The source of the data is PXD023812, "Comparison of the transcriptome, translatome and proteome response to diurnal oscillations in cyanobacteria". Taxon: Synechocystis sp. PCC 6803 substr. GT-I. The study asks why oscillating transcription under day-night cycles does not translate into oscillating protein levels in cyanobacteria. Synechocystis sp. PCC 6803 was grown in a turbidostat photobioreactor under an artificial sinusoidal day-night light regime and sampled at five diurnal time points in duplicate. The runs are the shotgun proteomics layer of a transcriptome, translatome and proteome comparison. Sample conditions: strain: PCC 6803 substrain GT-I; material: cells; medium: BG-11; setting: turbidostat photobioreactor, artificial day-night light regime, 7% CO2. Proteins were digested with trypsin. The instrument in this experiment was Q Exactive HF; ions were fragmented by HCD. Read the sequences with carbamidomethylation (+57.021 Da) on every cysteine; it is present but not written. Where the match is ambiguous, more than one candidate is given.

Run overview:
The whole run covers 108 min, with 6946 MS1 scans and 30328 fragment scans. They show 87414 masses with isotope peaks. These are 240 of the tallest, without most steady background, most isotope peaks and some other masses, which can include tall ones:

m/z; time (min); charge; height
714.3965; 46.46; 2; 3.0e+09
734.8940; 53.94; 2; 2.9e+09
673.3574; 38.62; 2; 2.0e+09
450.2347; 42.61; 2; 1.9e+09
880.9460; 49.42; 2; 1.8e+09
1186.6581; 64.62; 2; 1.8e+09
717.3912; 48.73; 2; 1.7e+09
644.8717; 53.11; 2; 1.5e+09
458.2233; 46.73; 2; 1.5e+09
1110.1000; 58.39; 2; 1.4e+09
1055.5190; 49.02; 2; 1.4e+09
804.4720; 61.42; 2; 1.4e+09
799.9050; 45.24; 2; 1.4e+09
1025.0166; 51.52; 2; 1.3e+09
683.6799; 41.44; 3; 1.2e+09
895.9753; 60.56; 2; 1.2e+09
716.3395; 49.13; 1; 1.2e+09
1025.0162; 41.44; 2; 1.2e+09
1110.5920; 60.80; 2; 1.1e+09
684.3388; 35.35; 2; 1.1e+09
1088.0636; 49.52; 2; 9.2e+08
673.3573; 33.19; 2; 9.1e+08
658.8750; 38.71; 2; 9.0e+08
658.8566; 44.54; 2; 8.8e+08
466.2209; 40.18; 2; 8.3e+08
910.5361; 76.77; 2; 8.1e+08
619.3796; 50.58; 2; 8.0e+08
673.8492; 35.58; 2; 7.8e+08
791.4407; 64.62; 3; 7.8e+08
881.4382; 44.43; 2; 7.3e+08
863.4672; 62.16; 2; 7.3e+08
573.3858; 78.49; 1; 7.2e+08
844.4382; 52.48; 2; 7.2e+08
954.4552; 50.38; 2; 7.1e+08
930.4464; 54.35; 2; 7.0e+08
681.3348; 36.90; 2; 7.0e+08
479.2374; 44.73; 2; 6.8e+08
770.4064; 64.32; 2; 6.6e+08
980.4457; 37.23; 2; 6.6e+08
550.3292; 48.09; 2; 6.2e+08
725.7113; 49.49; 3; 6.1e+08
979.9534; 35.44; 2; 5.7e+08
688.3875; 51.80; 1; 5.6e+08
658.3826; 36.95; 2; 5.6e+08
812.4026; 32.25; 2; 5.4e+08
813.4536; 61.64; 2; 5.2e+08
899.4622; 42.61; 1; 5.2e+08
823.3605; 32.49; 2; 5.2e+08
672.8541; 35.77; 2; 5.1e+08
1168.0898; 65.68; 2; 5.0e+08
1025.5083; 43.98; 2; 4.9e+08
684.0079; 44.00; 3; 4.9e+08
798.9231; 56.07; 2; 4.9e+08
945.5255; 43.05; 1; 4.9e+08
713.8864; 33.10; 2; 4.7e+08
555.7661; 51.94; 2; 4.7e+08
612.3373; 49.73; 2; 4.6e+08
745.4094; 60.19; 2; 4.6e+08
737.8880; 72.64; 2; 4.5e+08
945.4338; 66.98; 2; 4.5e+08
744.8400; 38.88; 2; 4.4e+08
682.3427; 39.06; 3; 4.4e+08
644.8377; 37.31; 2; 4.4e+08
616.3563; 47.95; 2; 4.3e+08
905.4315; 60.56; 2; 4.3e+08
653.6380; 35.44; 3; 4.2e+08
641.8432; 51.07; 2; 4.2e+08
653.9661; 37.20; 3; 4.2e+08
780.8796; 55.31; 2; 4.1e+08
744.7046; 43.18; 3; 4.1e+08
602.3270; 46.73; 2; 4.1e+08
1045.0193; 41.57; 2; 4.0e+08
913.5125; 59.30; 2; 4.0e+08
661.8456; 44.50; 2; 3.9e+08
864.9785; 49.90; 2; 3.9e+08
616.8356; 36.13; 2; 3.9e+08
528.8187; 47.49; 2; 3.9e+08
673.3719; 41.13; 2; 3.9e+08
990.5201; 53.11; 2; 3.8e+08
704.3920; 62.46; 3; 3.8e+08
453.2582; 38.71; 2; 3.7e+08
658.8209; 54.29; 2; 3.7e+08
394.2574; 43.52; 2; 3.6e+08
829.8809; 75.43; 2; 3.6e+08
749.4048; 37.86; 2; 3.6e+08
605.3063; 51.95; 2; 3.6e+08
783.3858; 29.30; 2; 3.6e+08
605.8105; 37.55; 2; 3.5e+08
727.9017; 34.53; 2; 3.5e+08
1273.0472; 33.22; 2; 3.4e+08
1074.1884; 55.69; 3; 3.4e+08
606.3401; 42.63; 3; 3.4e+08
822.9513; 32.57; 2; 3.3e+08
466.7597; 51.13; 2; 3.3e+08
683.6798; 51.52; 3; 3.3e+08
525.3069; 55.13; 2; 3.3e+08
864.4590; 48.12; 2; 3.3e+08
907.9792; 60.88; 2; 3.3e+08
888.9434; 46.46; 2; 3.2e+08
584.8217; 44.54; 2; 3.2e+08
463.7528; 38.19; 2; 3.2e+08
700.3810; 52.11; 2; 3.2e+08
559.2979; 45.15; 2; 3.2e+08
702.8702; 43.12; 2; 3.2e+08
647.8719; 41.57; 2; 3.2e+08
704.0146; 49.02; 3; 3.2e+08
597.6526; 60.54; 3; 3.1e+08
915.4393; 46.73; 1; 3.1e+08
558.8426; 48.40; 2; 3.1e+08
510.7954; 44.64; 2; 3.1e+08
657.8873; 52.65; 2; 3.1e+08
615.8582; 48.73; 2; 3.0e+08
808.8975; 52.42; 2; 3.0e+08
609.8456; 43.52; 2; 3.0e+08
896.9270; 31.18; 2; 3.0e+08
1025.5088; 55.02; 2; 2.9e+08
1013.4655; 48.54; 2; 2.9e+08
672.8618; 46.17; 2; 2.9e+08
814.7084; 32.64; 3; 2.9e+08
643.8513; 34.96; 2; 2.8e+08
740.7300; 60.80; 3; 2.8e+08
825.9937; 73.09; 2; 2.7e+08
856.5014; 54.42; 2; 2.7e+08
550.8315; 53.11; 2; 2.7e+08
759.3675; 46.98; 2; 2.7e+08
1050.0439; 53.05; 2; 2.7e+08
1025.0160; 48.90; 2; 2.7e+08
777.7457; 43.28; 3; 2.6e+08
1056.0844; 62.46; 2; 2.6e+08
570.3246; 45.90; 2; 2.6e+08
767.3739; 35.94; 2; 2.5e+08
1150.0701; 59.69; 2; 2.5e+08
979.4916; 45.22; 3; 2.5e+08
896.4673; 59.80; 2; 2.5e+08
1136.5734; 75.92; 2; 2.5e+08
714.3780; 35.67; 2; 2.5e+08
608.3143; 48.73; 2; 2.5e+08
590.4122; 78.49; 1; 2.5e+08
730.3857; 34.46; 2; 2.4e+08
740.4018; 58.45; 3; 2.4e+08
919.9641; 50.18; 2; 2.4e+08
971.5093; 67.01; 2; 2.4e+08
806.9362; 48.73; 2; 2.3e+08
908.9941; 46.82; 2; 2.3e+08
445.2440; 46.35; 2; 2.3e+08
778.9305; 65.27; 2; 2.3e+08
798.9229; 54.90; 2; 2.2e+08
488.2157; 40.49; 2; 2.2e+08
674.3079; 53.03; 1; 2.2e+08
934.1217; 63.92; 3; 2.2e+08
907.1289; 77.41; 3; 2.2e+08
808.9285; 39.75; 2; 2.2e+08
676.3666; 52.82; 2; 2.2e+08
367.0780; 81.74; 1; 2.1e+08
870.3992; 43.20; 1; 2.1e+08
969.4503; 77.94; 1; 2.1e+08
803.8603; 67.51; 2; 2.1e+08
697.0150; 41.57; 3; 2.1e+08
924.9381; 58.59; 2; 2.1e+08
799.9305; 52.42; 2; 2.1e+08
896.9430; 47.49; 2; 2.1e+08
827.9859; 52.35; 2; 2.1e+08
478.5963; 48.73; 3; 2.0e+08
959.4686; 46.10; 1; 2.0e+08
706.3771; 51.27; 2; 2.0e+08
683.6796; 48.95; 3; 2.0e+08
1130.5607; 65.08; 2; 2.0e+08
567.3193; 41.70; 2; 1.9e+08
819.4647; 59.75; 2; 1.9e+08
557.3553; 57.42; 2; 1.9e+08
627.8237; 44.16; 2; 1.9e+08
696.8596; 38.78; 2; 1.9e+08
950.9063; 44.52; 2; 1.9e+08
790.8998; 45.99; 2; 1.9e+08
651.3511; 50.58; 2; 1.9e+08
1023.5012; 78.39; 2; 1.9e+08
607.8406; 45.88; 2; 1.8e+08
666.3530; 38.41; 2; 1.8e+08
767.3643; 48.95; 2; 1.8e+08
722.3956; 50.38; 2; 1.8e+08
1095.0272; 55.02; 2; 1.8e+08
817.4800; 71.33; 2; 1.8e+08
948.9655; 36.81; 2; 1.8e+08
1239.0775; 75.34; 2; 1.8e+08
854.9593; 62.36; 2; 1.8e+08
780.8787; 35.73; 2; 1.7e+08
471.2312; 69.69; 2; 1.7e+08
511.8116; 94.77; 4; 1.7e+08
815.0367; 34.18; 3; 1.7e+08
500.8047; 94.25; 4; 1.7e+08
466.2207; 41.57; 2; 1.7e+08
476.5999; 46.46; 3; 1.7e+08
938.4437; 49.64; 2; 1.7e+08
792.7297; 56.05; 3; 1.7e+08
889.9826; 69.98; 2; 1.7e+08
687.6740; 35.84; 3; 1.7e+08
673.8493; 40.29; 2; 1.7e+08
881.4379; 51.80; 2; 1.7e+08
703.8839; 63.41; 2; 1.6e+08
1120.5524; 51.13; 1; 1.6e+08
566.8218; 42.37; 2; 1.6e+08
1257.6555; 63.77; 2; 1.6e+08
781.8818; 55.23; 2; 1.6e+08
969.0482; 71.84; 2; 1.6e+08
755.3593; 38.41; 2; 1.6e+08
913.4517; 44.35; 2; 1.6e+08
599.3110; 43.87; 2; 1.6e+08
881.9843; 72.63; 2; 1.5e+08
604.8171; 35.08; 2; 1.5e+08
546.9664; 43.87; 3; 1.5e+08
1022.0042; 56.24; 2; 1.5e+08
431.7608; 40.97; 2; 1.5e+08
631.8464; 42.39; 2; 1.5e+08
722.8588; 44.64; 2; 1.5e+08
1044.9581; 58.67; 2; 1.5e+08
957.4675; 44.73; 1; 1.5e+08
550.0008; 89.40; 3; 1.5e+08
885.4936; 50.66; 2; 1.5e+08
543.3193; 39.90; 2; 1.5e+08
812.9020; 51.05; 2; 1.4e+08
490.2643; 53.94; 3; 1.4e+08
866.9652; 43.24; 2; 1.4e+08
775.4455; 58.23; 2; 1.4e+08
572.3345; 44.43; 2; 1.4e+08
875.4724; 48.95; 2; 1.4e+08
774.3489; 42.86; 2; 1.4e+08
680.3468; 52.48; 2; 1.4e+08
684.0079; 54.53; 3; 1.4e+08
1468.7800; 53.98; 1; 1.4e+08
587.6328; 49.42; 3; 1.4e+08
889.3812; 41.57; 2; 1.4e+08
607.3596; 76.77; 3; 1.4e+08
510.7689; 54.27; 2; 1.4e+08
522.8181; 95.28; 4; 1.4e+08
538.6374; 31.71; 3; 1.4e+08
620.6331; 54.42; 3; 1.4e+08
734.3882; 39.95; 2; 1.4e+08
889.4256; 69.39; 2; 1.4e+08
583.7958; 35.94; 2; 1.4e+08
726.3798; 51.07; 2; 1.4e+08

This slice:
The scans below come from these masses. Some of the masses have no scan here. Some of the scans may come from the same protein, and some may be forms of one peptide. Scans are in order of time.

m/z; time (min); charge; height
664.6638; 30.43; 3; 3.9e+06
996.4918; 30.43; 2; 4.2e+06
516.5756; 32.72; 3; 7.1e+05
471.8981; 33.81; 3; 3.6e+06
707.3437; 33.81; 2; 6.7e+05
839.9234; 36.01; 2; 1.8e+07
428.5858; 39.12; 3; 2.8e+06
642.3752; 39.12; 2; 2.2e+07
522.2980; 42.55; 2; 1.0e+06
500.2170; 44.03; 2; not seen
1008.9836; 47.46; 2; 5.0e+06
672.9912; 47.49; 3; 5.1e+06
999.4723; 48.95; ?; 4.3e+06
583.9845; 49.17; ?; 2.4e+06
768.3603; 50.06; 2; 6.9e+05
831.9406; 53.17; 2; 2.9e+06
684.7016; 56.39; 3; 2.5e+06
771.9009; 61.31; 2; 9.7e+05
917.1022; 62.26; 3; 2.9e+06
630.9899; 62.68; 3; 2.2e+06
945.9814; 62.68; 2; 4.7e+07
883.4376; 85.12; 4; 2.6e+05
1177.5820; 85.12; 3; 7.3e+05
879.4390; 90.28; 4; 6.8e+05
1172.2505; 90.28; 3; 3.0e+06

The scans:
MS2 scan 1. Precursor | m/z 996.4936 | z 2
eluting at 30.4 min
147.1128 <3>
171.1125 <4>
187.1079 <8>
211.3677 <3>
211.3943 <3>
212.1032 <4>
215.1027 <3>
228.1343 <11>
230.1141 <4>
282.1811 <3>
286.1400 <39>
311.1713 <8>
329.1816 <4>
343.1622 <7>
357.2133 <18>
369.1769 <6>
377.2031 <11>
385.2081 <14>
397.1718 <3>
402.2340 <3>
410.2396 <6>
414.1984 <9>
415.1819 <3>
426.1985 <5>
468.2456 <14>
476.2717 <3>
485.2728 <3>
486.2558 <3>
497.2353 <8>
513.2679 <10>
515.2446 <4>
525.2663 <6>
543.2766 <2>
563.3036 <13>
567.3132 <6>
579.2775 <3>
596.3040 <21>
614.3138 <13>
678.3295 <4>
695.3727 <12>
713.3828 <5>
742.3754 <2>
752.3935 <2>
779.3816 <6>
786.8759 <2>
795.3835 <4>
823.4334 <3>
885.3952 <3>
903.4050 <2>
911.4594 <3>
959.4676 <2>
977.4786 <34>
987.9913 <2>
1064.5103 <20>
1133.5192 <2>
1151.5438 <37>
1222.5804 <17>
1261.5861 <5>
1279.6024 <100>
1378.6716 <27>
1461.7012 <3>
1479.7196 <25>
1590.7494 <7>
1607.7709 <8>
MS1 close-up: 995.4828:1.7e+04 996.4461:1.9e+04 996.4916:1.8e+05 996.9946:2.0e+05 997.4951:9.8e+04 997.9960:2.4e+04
Ions assigned:
y1	147.1128
y3	377.2031
y4	476.2717
y5	563.3036
y6	678.3295
y7	779.3816
y9	977.4786
y10	1064.5103
y11	1151.5438
y12	1222.5804
y13	1279.6024
y14	1378.6716
y15	1479.7196
y16	1607.7709
b2	171.1125
b3	286.1400
b4	385.2081
b5	513.2679
b6	614.3138
b7	713.3828
y9-H2O	959.4676
y13-H2O	1261.5861
y15-H2O	1461.7012
y16-NH3	1590.7494
y16-H2O++	795.3835
b6-H2O	596.3040
b7-H2O	695.3727
b8-H2O	752.3935
b9-H2O	823.4334
a4	357.2133
a5	485.2728
SV internal	187.1079
QT-H2O internal	212.1032
DV internal	215.1027
VQ internal	228.1343
QT internal	230.1141
VQT-H2O internal	311.1713
VQT internal	329.1816
DVQ internal	343.1622
ADVQ internal	414.1984
PTTD internal	415.1819
Best hit: VADVQTVGASSPTTDSVTEK 0.99

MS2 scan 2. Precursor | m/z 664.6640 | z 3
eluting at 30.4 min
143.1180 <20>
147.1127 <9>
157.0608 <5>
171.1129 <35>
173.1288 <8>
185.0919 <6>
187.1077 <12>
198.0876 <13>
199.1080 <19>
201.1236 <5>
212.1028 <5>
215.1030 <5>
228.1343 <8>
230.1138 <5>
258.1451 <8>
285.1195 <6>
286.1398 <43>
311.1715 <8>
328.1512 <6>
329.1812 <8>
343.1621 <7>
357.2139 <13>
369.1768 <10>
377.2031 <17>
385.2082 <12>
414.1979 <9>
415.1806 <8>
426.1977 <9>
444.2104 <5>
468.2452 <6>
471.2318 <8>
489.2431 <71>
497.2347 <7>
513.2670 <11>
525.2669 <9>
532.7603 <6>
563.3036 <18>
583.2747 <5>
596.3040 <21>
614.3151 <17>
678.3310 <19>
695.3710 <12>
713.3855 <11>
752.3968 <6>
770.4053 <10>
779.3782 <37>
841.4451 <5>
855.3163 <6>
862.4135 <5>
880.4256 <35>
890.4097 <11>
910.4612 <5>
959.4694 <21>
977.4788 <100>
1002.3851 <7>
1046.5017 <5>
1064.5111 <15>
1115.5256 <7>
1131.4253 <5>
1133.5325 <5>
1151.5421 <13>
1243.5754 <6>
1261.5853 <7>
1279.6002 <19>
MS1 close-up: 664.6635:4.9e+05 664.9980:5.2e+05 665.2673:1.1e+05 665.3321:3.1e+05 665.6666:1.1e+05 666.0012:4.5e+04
The same neutral mass as scan 1, in a different charge state and at about the same time. The peaks in common include scan 1's y3, y5, y6, y7, y9, y10, y11 and y13.
Ions assigned:
y1	147.1127
y3	377.2031
y5	563.3036
y6	678.3310
y7	779.3782
y8	880.4256
y9	977.4788
y9++	489.2431
y10	1064.5111
y10++	532.7603
y11	1151.5421
y13	1279.6002
b2	171.1129
b3	286.1398
b4	385.2082
b5	513.2670
b6	614.3151
b7	713.3855
b8	770.4053
b9	841.4451
y8-H2O	862.4135
y9-H2O	959.4694
y10-H2O	1046.5017
y11-H2O	1133.5325
y13-H2O	1261.5853
b6-H2O	596.3040
b7-H2O	695.3710
b8-H2O	752.3968
b10-H2O	910.4612
a2	143.1180
a3	258.1451
a4	357.2139
TV-CO internal	173.1288
SP internal	185.0919
SV internal	187.1077
PT internal	199.1080
TV internal	201.1236
QT-H2O internal	212.1028
DV internal	215.1030
VQ internal	228.1343
QT internal	230.1138
VQT-H2O internal	311.1715
VQT internal	329.1812
DVQ internal	343.1621
ADVQ internal	414.1979
PTTD internal	415.1806
DVQT internal	444.2104
Best hit: VADVQTVGASSPTTDSVTEK 0.99

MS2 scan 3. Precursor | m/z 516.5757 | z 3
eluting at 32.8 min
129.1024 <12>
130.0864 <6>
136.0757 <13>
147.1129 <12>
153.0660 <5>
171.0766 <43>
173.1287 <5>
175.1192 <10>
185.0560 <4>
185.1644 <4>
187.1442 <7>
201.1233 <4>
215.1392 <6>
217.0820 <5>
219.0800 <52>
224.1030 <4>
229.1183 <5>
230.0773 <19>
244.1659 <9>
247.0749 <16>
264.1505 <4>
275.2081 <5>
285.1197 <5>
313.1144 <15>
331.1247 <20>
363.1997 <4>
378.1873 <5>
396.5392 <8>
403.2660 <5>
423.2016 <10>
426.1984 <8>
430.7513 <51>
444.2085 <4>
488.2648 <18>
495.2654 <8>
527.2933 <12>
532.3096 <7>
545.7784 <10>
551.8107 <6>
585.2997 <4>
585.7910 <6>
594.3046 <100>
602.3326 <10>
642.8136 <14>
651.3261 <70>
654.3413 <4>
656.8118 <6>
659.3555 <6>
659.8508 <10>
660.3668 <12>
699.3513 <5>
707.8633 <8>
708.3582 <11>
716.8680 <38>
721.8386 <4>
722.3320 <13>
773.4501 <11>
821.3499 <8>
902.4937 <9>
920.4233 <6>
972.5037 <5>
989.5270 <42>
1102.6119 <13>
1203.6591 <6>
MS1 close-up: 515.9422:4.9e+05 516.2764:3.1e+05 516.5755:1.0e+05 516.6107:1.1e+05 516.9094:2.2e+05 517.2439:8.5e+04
Ions assigned:
y1	175.1192
y3	363.1997
y7++	430.7513
y8++	488.2648
y9++	545.7784
y10++	594.3046
y10+++	396.5392
y11++	651.3261
b2	247.0749
y10-H2O++	585.2997
y10-NH3++	585.7910
y11-NH3++	642.8136
a2	219.0800
DL-CO internal	201.1233
DL internal	229.1183
Best hit: DMNPDDLRVETSR 0.99

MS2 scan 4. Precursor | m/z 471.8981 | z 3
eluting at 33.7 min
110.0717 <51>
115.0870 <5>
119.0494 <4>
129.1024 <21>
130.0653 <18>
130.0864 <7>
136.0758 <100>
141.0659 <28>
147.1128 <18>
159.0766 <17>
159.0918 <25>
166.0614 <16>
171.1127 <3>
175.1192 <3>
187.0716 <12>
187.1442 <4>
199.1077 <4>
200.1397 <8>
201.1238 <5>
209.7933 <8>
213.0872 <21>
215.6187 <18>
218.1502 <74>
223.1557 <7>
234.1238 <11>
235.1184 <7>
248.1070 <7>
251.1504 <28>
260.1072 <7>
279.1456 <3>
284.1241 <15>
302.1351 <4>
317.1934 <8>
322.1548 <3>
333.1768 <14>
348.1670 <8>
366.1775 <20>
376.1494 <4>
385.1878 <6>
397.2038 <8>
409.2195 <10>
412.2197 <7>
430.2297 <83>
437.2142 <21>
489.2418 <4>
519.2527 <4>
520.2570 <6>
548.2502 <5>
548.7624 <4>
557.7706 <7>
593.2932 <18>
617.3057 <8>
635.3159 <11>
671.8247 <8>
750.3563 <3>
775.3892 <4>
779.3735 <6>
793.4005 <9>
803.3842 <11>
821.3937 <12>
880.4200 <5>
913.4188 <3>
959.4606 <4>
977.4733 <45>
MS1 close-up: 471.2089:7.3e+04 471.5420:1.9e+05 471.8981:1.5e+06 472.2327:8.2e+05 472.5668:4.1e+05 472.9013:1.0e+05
Ions assigned:
y1	147.1128
y2	218.1502
y3	333.1768
y4	430.2297
y4++	215.6187
y5	593.2932
y6	779.3735
y7	880.4200
y8	977.4733
y8++	489.2418
y9++	557.7706
y11++	671.8247
b2	187.0716
b4	437.2142
b6	635.3159
b7	821.3937
y1-H2O	129.1024
y1-NH3	130.0864
y2-H2O	200.1397
y2-NH3	201.1238
y4-H2O	412.2197
y8-H2O	959.4606
y9-H2O++	548.7624
b6-H2O	617.3057
b7-H2O	803.3842
a2	159.0766
a4	409.2195
a7	793.4005
PT-CO internal	171.1127
PT internal	199.1077
PD internal	213.0872
IH-CO internal	223.1557
HP internal	235.1184
IH internal	251.1504
PDA internal	284.1241
DIH internal	366.1775
YPD internal	376.1494
PTW internal	385.1878
PTWY internal	548.2502
immonium H	110.0717
immonium Y	136.0758
immonium W	159.0918
Best hit: ADIHPTWYPDAK 0.99

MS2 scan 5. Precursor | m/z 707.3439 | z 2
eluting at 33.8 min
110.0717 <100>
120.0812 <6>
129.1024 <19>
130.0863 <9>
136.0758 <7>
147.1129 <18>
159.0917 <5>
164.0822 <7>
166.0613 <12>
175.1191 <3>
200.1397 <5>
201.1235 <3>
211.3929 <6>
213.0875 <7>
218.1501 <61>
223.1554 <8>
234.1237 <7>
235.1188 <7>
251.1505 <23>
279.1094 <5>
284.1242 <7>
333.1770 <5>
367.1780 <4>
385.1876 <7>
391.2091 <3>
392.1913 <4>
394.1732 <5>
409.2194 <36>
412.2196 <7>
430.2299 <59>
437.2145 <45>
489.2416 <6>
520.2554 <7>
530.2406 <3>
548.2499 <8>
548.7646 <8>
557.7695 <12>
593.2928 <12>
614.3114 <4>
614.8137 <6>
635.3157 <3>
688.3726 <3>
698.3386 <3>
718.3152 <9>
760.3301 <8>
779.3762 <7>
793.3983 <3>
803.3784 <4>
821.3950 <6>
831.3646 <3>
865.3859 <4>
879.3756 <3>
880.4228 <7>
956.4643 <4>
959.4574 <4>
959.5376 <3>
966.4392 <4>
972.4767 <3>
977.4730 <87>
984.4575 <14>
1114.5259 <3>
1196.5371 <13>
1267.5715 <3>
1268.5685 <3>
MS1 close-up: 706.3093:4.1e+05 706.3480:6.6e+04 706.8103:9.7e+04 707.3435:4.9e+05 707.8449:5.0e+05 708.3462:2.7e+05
Same neutral mass as scan 4, at another charge and at about the same time. Shared peaks include that scan's y3, y4, y5, y6, y7, y8, y8++ and y9++.
Ions assigned:
y1	147.1129
y2	218.1501
y3	333.1770
y4	430.2299
y5	593.2928
y6	779.3762
y7	880.4228
y8	977.4730
y8++	489.2416
y9	1114.5259
y9++	557.7695
y10++	614.3114
b4	437.2145
b6	635.3157
b7	821.3950
b8	984.4575
b10	1196.5371
b11	1267.5715
y1-H2O	129.1024
y1-NH3	130.0863
y2-H2O	200.1397
y2-NH3	201.1235
y4-H2O	412.2196
y8-H2O	959.4574
y9-H2O++	548.7646
b7-H2O	803.3784
b8-H2O	966.4392
a4	409.2194
a7	793.3983
a8	956.4643
p-H2O++	698.3386
PD internal	213.0875
IH-CO internal	223.1554
HP internal	235.1188
IH internal	251.1505
PDA internal	284.1242
PTW-H2O internal	367.1780
PTW internal	385.1876
PTWY internal	548.2499
PTWYPD internal	760.3301
immonium H	110.0717
immonium Y	136.0758
immonium W	159.0917
y10++ isotope	614.8137
b11 isotope	1268.5685
Best hit: ADIHPTWYPDAK 0.99

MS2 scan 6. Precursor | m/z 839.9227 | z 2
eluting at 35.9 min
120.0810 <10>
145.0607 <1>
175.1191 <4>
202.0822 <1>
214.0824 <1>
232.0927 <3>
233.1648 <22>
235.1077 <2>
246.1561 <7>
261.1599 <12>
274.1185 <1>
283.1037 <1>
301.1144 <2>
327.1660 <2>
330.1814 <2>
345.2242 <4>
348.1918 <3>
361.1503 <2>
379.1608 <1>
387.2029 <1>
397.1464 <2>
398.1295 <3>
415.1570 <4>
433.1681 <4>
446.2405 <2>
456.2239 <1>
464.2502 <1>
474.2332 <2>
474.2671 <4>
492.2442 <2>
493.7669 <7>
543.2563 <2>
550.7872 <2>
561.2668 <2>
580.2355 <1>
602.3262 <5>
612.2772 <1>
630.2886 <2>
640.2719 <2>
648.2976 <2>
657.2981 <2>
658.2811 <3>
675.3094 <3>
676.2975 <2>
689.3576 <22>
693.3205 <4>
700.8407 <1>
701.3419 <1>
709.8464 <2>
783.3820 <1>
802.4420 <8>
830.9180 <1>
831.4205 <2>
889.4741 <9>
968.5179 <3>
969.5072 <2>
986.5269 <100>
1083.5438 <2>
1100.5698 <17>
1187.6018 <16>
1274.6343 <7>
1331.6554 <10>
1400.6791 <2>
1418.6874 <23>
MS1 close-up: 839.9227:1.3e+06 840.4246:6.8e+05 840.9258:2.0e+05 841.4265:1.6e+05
Ions assigned:
y1	175.1191
y2	246.1561
y3	345.2242
y4	474.2671
y5	602.3262
y6	689.3576
y7	802.4420
y8	889.4741
y9	986.5269
y9++	493.7669
y10	1100.5698
y10++	550.7872
y11	1187.6018
y12	1274.6343
y13	1331.6554
y14	1418.6874
y14++	709.8464
y15++	783.3820
b2	261.1599
b3	348.1918
b5	492.2442
b7	693.3205
y9-H2O	968.5179
y9-NH3	969.5072
y10-NH3	1083.5438
y14-H2O	1400.6791
y14-H2O++	700.8407
b3-H2O	330.1814
b4-H2O	387.2029
b5-H2O	474.2332
b6-H2O	561.2668
b7-H2O	675.3094
b7-NH3	676.2975
a2	233.1648
a5	464.2502
p-H2O++	830.9180
SG internal	145.0607
SN internal	202.0822
SGS-H2O internal	214.0824
SGS internal	232.0927
FS internal	235.1077
FSGS internal	379.1608
immonium F	120.0810
y14-H2O++ isotope	701.3419
p-H2O++ isotope	831.4205
Best hit: LFSGSSNPSLSQEVAR 0.99

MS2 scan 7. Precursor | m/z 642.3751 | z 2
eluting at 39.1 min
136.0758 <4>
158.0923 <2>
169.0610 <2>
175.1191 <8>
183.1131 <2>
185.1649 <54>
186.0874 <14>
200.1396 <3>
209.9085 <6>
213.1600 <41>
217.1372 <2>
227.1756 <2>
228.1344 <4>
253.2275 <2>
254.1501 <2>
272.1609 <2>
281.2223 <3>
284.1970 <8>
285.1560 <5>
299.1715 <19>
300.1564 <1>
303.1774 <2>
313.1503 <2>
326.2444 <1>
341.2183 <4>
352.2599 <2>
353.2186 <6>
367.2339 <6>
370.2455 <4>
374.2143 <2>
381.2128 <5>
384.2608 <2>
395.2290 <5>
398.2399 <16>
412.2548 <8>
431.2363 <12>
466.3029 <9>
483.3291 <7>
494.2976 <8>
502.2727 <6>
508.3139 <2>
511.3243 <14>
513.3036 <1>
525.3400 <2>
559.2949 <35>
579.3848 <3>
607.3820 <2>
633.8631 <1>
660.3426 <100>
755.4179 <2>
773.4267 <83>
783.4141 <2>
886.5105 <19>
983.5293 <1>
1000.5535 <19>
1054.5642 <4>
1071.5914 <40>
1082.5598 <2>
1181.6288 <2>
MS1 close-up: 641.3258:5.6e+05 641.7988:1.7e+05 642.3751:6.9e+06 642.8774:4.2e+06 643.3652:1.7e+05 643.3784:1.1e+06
Ions assigned:
y1	175.1191
y2	303.1774
y3	374.2143
y4	431.2363
y5	502.2727
y6	559.2949
y7	660.3426
y8	773.4267
y9	886.5105
y10	1000.5535
y11	1071.5914
b2	213.1600
b3	284.1970
b4	398.2399
b5	511.3243
y1-NH3	158.0923
y8-H2O	755.4179
y10-NH3	983.5293
y11-NH3	1054.5642
b4-NH3	381.2128
b5-NH3	494.2976
b6-NH3	607.3820
a2	185.1649
a4	370.2455
a5	483.3291
p-NH3++	633.8631
AN internal	186.0874
NL-CO internal	200.1396
LI internal	227.1756
NL internal	228.1344
ITG-H2O internal	254.1501
ITG internal	272.1609
VAN internal	285.1560
ANL internal	299.1715
NLI internal	341.2183
ANLI internal	412.2548
Best hit: LVANLITGAGAQR 0.99

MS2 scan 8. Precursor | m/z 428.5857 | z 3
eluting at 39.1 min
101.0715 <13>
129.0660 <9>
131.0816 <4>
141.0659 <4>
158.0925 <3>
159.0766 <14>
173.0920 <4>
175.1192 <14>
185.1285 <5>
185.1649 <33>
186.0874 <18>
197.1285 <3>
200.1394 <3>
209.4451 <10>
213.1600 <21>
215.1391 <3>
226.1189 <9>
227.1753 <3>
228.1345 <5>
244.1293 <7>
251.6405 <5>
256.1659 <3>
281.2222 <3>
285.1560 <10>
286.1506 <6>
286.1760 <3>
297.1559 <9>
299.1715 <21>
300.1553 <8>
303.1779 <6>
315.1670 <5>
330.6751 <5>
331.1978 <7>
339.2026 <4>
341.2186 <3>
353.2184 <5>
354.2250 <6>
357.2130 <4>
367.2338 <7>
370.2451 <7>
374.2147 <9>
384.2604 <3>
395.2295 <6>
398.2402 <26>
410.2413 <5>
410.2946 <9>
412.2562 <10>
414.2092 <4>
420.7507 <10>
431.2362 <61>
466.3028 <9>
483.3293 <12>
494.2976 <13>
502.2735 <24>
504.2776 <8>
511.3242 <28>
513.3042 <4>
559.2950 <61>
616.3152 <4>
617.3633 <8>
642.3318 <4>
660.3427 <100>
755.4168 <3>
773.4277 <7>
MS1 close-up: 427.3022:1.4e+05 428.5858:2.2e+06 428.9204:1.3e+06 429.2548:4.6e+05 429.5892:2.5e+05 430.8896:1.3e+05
Same neutral mass as scan 7, at another charge and at about the same time. Recurring here: scan 7's y1, y2, y3, y4, y5, y6, y7 and y8.
Ions assigned:
y1	175.1192
y2	303.1779
y3	374.2147
y4	431.2362
y5	502.2735
y5++	251.6405
y6	559.2950
y7	660.3427
y7++	330.6751
y8	773.4277
b2	213.1600
b4	398.2402
b5	511.3242
y1-NH3	158.0925
y2-NH3	286.1506
y4-NH3	414.2092
y7-H2O	642.3318
y8-H2O	755.4168
b5-NH3	494.2976
a2	185.1649
a4	370.2451
a5	483.3293
GA internal	129.0660
TG-CO internal	131.0816
TG-H2O internal	141.0659
TG internal	159.0766
AN internal	186.0874
IT-H2O internal	197.1285
NL-CO internal	200.1394
IT internal	215.1391
LI internal	227.1753
NL internal	228.1345
VAN internal	285.1560
ANL internal	299.1715
NLI internal	341.2186
ANLI internal	412.2562
immonium Q	101.0715
Best hit: LVANLITGAGAQR 0.99

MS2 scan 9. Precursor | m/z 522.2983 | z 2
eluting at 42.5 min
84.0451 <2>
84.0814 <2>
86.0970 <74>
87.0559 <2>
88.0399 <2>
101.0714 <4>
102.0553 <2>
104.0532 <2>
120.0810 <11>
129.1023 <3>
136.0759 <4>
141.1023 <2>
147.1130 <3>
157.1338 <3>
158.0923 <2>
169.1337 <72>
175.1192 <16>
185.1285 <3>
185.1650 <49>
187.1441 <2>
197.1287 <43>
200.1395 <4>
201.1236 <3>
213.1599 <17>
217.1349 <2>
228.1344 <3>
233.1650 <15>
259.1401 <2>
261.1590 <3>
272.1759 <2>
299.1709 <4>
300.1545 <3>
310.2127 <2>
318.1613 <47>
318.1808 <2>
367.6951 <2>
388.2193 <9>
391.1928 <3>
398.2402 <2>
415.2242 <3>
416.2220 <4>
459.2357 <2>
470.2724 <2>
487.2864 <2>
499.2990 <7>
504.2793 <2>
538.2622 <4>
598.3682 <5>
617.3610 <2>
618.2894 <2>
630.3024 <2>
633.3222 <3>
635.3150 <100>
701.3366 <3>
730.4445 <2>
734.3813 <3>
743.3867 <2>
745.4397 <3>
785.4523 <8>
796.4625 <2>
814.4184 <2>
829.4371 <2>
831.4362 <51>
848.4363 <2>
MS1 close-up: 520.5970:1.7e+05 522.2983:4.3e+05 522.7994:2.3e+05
Ions assigned:
y1	175.1192
y3	391.1928
y4	538.2622
y5	635.3150
y5++	318.1613
y6	734.3813
y6++	367.6951
y7	831.4362
y7++	416.2220
b2	213.1599
b3	310.2127
y1-NH3	158.0923
y5-NH3	618.2894
a2	185.1650
VP-CO internal	169.1337
VP internal	197.1287
immonium L/I	86.0970
immonium D	88.0399
immonium F	120.0810
Best hit: IVPVPFTDR 0.99

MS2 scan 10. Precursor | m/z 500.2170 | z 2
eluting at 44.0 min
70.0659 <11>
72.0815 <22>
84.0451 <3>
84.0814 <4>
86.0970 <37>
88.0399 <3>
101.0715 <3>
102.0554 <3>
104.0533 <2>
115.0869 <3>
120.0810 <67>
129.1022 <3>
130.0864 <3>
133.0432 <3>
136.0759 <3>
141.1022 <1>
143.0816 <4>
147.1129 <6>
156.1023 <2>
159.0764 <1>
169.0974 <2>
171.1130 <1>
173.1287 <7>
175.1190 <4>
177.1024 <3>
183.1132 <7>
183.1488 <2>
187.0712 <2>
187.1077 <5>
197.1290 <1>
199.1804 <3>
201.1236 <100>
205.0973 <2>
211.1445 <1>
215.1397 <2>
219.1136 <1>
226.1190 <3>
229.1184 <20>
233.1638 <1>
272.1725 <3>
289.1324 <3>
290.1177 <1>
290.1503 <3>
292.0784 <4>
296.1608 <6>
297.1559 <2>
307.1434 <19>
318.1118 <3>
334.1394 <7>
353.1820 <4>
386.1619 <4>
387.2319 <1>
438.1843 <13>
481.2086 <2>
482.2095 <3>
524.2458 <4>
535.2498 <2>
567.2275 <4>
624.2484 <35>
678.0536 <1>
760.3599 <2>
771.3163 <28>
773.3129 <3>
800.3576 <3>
Ions assigned:
y1	147.1129
y2	307.1434
y3	438.1843
y4	567.2275
y5	624.2484
y6	771.3163
y6++	386.1619
b2	229.1184
y1-H2O	129.1022
y1-NH3	130.0864
y2-H2O	289.1324
y2-NH3	290.1177
a1	88.0399
a2	201.1236
GE-CO internal	159.0764
FG-CO internal	177.1024
GE internal	187.0712
FG internal	205.0973
MC internal	292.0784
GEM internal	318.1118
FGE internal	334.1394
immonium E-H2O	84.0451
immonium K-NH3	84.0814
immonium L/I	86.0970
immonium E	102.0554
immonium M	104.0533
immonium F	120.0810
immonium C(cam)	133.0432
Best hit: DLFGEMCK 0.99

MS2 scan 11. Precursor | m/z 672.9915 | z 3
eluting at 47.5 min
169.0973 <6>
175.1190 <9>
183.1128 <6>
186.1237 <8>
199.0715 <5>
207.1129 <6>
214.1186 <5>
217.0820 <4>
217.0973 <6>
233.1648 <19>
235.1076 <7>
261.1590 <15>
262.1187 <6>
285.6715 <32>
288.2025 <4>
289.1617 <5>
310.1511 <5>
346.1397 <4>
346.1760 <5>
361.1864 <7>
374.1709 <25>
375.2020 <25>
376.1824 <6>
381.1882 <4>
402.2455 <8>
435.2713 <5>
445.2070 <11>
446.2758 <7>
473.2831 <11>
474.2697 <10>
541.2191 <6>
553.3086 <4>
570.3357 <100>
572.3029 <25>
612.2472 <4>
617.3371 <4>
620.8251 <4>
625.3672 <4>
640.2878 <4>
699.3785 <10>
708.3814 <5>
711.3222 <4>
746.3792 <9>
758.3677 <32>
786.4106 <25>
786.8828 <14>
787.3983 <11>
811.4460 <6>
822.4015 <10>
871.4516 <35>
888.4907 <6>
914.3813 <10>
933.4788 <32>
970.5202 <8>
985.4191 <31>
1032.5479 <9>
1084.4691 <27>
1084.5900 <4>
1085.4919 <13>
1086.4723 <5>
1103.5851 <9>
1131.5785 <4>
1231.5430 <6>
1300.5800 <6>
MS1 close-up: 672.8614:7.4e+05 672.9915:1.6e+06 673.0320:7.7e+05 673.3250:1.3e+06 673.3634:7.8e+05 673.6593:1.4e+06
Ions assigned:
y1	175.1190
y2	289.1617
y3	402.2455
y4	473.2831
y5	570.3357
y5++	285.6715
y6	699.3785
y7	786.4106
y8	933.4788
y9	1032.5479
y10	1103.5851
y11++	620.8251
y14++	786.8828
y15++	822.4015
b3	374.1709
b4	445.2070
b8	914.3813
b9	985.4191
y5-NH3	553.3086
b12-H2O	1300.5800
a2	183.1128
a3	346.1760
PA internal	169.0973
SE-H2O internal	199.0715
YA-CO internal	207.1129
SE internal	217.0820
YA internal	235.1076
ATH internal	310.1511
ATHA internal	381.1882
Best hit: [-17.0265]-QVYACATHAVFSEPAINR 0.99
Apparently also in the isolation window: IFNVLGEPVDNK, charge 2, m/z 672.86; its peaks: b2 261.1590, b3 375.2020, y3 376.1824, b4 474.2697, y5 572.3029, y7 758.3677, y8 871.4516, y9 970.5202

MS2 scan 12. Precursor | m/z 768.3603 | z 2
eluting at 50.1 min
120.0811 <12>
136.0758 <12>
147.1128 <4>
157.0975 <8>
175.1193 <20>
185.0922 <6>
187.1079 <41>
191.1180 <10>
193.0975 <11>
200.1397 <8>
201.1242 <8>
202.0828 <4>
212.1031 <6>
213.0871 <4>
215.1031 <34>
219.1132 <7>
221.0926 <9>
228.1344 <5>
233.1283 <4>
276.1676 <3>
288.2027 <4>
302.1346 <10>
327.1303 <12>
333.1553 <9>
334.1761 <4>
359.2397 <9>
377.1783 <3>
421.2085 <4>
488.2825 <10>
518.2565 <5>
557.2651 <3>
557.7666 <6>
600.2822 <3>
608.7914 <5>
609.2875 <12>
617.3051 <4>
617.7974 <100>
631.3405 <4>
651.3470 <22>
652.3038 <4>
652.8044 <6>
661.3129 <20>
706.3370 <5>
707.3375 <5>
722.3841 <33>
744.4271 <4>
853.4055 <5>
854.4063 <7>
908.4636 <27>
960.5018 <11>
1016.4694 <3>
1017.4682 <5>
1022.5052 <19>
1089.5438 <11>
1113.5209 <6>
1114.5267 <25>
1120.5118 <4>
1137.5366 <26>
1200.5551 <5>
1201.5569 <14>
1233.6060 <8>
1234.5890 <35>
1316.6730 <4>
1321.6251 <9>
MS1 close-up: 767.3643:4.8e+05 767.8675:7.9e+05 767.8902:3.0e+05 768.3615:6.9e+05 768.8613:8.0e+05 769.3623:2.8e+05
Ions assigned:
y1	175.1193
y2	288.2027
y3	359.2397
y4	488.2825
y5	651.3470
y6	722.3841
y7	908.4636
y8	1022.5052
y9	1137.5366
y10	1234.5890
y10++	617.7974
y11	1321.6251
y11++	661.3129
b2	215.1031
b3	302.1346
y9-NH3	1120.5118
y10-H2O++	608.7914
y10-NH3++	609.2875
y11-H2O++	652.3038
y11-NH3++	652.8044
a2	187.1079
SP-CO internal	157.0975
SP internal	185.0922
PN[+0.9840] internal	213.0871
PN[+0.9840]N internal	327.1303
immonium Y	136.0758
Best hit: DVSPN[+0.9840]NWAYEALR 0.98

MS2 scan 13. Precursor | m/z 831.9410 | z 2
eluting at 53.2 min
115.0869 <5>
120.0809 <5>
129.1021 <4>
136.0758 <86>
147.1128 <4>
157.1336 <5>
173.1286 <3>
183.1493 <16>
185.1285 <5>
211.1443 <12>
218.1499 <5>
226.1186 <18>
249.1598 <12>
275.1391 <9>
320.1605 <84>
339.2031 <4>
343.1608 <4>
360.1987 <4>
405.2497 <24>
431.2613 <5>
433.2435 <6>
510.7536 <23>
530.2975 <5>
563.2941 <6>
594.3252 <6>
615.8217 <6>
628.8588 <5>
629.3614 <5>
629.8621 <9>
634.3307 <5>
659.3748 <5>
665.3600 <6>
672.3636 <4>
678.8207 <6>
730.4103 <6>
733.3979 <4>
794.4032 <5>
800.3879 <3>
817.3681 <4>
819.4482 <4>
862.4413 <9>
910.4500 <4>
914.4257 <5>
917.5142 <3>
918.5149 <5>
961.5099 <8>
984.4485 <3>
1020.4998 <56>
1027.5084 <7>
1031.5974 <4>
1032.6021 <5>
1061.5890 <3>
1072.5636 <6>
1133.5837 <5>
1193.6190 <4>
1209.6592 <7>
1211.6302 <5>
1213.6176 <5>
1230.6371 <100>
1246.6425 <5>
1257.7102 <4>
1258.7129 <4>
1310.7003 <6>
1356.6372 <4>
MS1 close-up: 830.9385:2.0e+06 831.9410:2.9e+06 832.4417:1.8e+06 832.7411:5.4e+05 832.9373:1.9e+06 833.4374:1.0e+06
Ions assigned:
y1	147.1128
y4	431.2613
y5	594.3252
y6	665.3600
y7	794.4032
y9	1020.4998
y9++	510.7536
y10	1133.5837
y11	1230.6371
y11++	615.8217
y12++	672.3636
b3	320.1605
b4	433.2435
b5	530.2975
y11-NH3	1213.6176
a2	129.1021
a4	405.2497
IP-CO internal	183.1493
IP internal	211.1443
immonium Y	136.0758
Best hit: VGYIPLPEEAYNLGK 0.99
Apparently also in the isolation window: LGFTGDLVEVAPGYAR, charge 2, m/z 832.94; its peaks: y5 563.2941, y6 634.3307, y7 733.3979, y8 862.4413, y9 961.5099, y12 1246.6425

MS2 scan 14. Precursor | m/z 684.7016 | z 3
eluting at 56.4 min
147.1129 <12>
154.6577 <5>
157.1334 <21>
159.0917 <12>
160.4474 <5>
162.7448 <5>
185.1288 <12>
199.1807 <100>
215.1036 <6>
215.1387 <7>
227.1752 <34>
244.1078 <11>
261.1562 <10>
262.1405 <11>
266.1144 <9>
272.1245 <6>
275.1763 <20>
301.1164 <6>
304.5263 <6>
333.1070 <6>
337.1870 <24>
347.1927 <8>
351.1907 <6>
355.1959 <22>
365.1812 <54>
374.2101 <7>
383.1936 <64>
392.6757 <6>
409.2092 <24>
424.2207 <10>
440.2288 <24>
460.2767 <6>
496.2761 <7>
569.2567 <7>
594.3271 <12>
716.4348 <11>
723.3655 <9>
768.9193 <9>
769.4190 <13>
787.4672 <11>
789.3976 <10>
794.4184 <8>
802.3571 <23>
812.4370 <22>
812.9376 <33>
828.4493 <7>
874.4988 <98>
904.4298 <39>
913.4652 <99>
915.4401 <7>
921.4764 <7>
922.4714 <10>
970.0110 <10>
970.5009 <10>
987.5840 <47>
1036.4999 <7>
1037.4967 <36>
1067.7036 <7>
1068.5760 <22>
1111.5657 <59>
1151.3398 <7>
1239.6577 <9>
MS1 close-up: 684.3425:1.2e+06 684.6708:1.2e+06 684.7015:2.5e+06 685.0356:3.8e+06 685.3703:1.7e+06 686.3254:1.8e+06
Ions assigned:
y1	147.1129
y2	262.1405
y3	409.2092
y9	1111.5657
y10	1239.6577
y13++	768.9193
y14++	812.4370
y16++	913.4652
y17++	970.0110
b2	227.1752
a2	199.1807
SPS internal	272.1245
PYL internal	374.2101
y13++ isotope	769.4190
y14++ isotope	812.9376
Best hit: LLSDSPSLKPYLSEIFDK 0.99

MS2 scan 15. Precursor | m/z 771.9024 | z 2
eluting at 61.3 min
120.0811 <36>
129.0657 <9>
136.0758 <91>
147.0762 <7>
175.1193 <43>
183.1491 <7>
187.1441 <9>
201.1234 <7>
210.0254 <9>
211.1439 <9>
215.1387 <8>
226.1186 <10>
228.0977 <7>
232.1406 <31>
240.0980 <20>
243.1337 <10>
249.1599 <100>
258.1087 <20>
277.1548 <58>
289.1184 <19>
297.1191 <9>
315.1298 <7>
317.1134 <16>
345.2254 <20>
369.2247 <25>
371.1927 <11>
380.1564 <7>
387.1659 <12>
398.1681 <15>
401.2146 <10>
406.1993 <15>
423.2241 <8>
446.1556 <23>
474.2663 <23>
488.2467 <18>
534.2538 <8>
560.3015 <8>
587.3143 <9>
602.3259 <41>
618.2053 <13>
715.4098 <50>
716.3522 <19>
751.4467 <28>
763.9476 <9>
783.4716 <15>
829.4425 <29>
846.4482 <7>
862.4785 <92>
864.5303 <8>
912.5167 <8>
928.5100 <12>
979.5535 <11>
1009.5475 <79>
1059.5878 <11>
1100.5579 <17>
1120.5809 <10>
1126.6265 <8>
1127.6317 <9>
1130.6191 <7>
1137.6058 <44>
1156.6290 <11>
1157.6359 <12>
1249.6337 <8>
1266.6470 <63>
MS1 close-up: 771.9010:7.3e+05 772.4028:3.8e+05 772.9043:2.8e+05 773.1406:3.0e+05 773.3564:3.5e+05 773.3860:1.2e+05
Ions assigned:
y1	175.1193
y2	232.1406
y3	345.2254
y4	474.2663
y5	602.3259
y6	715.4098
y7	862.4785
y8	1009.5475
y9	1137.6058
y10	1266.6470
b2	277.1548
b3	406.1993
b4	534.2538
y9-NH3	1120.5809
y9-H2O++	560.3015
a2	249.1599
LE-CO internal	215.1387
EQ-H2O internal	240.0980
LE internal	243.1337
EQ internal	258.1087
LEQ internal	371.1927
immonium F	120.0811
immonium Y	136.0758
Best hit: YLEQFFLQEIGR 0.99

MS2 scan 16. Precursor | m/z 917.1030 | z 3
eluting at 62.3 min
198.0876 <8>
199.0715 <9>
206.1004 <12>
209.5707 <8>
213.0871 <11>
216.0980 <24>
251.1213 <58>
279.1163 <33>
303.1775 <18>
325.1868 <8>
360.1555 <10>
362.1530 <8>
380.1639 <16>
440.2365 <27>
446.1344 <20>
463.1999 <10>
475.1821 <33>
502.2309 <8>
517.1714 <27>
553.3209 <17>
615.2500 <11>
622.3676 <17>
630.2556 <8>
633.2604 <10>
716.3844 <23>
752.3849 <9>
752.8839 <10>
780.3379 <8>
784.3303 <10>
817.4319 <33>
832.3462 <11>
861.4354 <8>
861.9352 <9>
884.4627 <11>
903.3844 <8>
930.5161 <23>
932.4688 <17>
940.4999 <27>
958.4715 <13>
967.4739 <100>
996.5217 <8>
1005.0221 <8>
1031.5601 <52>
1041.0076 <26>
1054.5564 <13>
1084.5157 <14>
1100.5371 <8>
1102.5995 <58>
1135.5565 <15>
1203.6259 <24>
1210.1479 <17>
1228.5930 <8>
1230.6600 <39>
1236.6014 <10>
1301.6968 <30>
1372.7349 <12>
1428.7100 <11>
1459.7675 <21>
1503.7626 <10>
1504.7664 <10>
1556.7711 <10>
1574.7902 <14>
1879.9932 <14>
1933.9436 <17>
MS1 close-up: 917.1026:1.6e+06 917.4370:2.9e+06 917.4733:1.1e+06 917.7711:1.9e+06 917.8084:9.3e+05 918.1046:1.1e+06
Ions assigned:
y2	303.1775
y3	440.2365
y4	553.3209
y5	716.3844
y6	817.4319
y7	930.5161
y8	1031.5601
y9	1102.5995
y10	1230.6600
y11	1301.6968
y12	1372.7349
y13	1459.7675
y14	1574.7902
y15++	861.4354
y17	1933.9436
y17++	967.4739
y18++	1041.0076
y19++	1084.5157
b2	279.1163
b3	380.1639
y14-H2O	1556.7711
y17-H2O++	958.4715
b3-H2O	362.1530
b4-H2O	463.1999
a2	251.1213
PD internal	213.0871
FPD internal	360.1555
PDFD internal	475.1821
y15++ isotope	861.9352
Best hit: MFTTTSFPDFDSAAQATLTYLHQR 0.99

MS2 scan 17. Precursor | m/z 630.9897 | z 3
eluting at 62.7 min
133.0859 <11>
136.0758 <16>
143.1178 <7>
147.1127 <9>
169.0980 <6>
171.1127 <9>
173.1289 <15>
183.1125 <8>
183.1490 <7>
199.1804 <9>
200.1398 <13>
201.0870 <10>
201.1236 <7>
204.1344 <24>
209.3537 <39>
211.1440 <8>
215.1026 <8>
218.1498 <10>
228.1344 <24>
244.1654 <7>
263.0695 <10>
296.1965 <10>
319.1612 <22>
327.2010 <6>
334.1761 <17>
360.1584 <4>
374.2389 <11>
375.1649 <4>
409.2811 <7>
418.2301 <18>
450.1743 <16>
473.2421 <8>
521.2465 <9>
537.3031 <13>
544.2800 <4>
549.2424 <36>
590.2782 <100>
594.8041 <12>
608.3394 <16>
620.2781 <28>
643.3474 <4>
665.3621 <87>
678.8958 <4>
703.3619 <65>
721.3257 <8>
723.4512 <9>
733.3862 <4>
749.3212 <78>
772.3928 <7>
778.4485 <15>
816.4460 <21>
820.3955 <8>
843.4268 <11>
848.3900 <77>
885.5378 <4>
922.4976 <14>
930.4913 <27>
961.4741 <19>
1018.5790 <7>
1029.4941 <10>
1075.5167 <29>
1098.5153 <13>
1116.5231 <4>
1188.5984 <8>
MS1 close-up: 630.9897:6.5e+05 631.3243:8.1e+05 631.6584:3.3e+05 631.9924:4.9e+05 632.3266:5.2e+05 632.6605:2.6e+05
Ions assigned:
y1	147.1127
y2	204.1344
y3	319.1612
y4	418.2301
y6	590.2782
y7	703.3619
y8	816.4460
y9	930.4913
b4	450.1743
b5	549.2424
b6	620.2781
b7	749.3212
b7++	375.1649
b8	848.3900
b9	961.4741
b10	1075.5167
b11	1188.5984
b11++	594.8041
a5	521.2465
a7	721.3257
a8	820.3955
VA-CO internal	143.1178
VA internal	171.1127
LN-CO internal	200.1398
AE internal	201.0870
DV internal	215.1026
LN internal	228.1344
VLN internal	327.2010
Best hit: [-17.0265]-QSHNVAEVLNLIGDVDGK 0.99

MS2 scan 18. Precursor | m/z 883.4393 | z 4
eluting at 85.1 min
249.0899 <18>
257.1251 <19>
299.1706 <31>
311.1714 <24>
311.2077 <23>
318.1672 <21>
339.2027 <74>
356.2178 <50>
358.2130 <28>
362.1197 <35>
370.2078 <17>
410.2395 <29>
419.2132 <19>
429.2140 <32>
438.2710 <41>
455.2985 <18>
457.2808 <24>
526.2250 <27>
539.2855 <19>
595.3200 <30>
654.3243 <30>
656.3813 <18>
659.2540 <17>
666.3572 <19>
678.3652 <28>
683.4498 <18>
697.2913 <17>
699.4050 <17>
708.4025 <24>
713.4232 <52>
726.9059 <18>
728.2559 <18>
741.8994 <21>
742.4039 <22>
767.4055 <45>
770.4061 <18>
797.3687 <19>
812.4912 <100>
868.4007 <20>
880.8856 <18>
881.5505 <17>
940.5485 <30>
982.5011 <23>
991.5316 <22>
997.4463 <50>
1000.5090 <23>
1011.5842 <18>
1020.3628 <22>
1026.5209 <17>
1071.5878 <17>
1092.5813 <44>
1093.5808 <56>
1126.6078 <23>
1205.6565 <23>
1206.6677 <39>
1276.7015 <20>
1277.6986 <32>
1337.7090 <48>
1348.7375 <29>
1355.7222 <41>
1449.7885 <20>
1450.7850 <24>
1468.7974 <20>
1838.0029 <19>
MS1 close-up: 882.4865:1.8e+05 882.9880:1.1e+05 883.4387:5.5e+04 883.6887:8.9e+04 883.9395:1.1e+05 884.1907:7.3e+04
Ions assigned:
y3	318.1672
y4	419.2132
y6	697.2913
b3	356.2178
b6	713.4232
b7	812.4912
b8	940.5485
b9	1011.5842
b10	1126.6078
b12	1355.7222
b13	1468.7974
b17	1838.0029
b12-H2O	1337.7090
b13-H2O	1450.7850
GQA internal	257.1251
VQA internal	299.1706
APAA internal	311.1714
PAAV internal	339.2027
PFL internal	358.2130
LGQA internal	370.2078
PAAVA internal	410.2395
PFLV internal	457.2808
PAAVAE internal	539.2855
Best hit: LLEPFLVQADQTILGQAPAAVAEEEAEMM[+15.9949]TLGE 0.50; LLEPFLVQADQTILGQAPAAVAEEEAEM[+15.9949]MTLGE 0.35
The fragments leave the site open.

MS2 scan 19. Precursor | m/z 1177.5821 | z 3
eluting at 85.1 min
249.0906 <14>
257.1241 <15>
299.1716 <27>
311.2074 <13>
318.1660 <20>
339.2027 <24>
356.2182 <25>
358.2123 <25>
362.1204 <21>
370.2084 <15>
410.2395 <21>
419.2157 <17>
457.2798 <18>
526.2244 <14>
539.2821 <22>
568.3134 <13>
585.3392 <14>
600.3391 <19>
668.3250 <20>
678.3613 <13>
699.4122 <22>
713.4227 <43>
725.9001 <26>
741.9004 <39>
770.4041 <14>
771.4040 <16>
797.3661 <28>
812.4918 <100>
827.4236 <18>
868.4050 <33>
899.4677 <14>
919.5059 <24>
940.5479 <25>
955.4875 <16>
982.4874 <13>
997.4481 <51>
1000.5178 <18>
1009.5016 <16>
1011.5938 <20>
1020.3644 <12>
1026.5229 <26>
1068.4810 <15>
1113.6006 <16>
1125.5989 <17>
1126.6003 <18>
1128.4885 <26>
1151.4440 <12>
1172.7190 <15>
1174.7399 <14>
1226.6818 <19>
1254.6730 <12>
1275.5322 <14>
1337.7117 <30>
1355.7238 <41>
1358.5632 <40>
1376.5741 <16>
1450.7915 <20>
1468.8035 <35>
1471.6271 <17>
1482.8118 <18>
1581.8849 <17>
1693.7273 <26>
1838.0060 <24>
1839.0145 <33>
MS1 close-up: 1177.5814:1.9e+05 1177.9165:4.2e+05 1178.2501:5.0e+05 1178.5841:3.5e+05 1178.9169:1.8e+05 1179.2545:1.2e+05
Ions assigned:
y3	318.1660
y4	419.2157
y16	1693.7273
b3	356.2182
b5	600.3391
b6	713.4227
b7	812.4918
b8	940.5479
b9	1011.5938
b11	1254.6730
b12	1355.7238
b13	1468.8035
b14	1581.8849
b17	1838.0060
b12-H2O	1337.7117
b13-H2O	1450.7915
a11	1226.6818
GQA internal	257.1241
VQA internal	299.1716
PAAV internal	339.2027
PFL internal	358.2123
LGQA internal	370.2084
PAAVA internal	410.2395
PFLV internal	457.2798
PAAVAE internal	539.2821
PFLVQ internal	585.3392
b17 isotope	1839.0145
Best hit: LLEPFLVQADQTILGQAPAAVAEEEAEM[+15.9949]MTLGE 0.50; LLEPFLVQADQTILGQAPAAVAEEEAEMM[+15.9949]TLGE 0.35
The fragments leave the site open.

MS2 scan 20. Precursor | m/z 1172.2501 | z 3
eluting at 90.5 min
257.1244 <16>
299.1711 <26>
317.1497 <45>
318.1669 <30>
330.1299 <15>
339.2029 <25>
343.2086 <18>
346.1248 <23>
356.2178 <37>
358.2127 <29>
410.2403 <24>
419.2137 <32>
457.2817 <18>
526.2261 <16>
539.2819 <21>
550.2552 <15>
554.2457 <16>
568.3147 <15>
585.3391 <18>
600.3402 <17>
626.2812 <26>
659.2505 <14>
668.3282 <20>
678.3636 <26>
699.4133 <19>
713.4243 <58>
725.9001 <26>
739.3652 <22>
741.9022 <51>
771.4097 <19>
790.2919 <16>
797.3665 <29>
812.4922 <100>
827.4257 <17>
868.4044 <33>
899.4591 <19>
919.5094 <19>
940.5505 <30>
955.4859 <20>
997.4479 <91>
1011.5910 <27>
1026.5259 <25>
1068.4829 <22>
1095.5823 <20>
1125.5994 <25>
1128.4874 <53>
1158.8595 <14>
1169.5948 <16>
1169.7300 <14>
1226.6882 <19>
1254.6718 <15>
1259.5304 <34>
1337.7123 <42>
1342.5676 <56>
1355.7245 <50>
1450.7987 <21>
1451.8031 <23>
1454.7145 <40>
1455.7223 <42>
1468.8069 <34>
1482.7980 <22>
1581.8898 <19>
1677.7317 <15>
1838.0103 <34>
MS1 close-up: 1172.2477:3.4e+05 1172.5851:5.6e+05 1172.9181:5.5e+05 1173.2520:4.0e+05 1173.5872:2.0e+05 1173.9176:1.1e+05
Ions assigned:
y3	318.1669
y4	419.2137
y5	550.2552
y16	1677.7317
b3	356.2178
b5	600.3402
b6	713.4243
b7	812.4922
b8	940.5505
b9	1011.5910
b11	1254.6718
b12	1355.7245
b13	1468.8069
b14	1581.8898
b17	1838.0103
b12-H2O	1337.7123
b13-H2O	1450.7987
GQA internal	257.1244
VQA internal	299.1711
AEE internal	330.1299
PAAV internal	339.2029
PFL internal	358.2127
PAAVA internal	410.2403
PFLV internal	457.2817
PAAVAE internal	539.2819
PFLVQ internal	585.3391
b13-H2O isotope	1451.8031
Best hit: LLEPFLVQADQTILGQAPAAVAEEEAEMMTLGE 0.90

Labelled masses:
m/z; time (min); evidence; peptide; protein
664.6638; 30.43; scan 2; VADVQTVGASSPTTDSVTEK; ccmN
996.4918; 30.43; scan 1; VADVQTVGASSPTTDSVTEK; ccmN
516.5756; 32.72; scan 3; DMNPDDLRVETSR; Slr0765 protein (Q55987)
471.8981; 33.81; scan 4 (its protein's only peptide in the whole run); ADIHPTWYPDAK; rpmE (rests on one peptide)
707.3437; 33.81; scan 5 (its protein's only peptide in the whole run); ADIHPTWYPDAK; rpmE (rests on one peptide)
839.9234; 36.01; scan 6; LFSGSSNPSLSQEVAR; prs
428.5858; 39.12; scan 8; LVANLITGAGAQR; prs
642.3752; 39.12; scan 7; LVANLITGAGAQR; prs
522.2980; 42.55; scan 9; IVPVPFTDR; Sll1130 protein (P73488)
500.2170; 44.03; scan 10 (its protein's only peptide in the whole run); DLFGEMCK; CRISPR-associated protein Csc3 (Q6ZEI7) (rests on one peptide)
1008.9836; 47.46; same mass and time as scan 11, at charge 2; [-17.0265]-QVYACATHAVFSEPAINR; prs
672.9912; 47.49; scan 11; [-17.0265]-QVYACATHAVFSEPAINR; prs
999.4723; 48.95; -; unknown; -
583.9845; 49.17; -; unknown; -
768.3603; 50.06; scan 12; DVSPN[+0.9840]NWAYEALR; Slr1272 protein (P74184)
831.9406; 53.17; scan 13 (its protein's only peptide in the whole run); VGYIPLPEEAYNLGK; sphX (rests on one peptide)
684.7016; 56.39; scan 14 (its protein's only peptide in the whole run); LLSDSPSLKPYLSEIFDK; Slr1813 protein (P73698) (rests on one peptide)
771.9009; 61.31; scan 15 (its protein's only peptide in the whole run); YLEQFFLQEIGR; Sll1687 protein (P73713) (rests on one peptide)
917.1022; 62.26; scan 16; MFTTTSFPDFDSAAQATLTYLHQR; Sll0048 protein (Q55437)
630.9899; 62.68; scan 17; [-17.0265]-QSHNVAEVLNLIGDVDGK; prs
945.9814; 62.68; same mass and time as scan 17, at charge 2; [-17.0265]-QSHNVAEVLNLIGDVDGK; prs
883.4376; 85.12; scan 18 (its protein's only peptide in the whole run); LLEPFLVQADQTILGQAPAAVAEEEAEMM[+15.9949]TLGE (site uncertain); Slr0146 protein (P74445) (rests on one peptide)
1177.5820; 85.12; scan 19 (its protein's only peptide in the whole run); LLEPFLVQADQTILGQAPAAVAEEEAEM[+15.9949]MTLGE (site uncertain); Slr0146 protein (P74445) (rests on one peptide)
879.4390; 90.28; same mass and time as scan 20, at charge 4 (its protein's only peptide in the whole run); LLEPFLVQADQTILGQAPAAVAEEEAEMMTLGE; Slr0146 protein (P74445) (rests on one peptide)
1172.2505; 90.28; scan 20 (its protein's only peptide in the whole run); LLEPFLVQADQTILGQAPAAVAEEEAEMMTLGE; Slr0146 protein (P74445) (rests on one peptide)

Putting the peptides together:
- Scans 6, 7, 8, 11 and 17: 4 peptides of Ribose-phosphate pyrophosphokinase (prs, Q55848). These scans cover residues 27-42, 132-144, 217-234 and 263-280 of its 333 residues.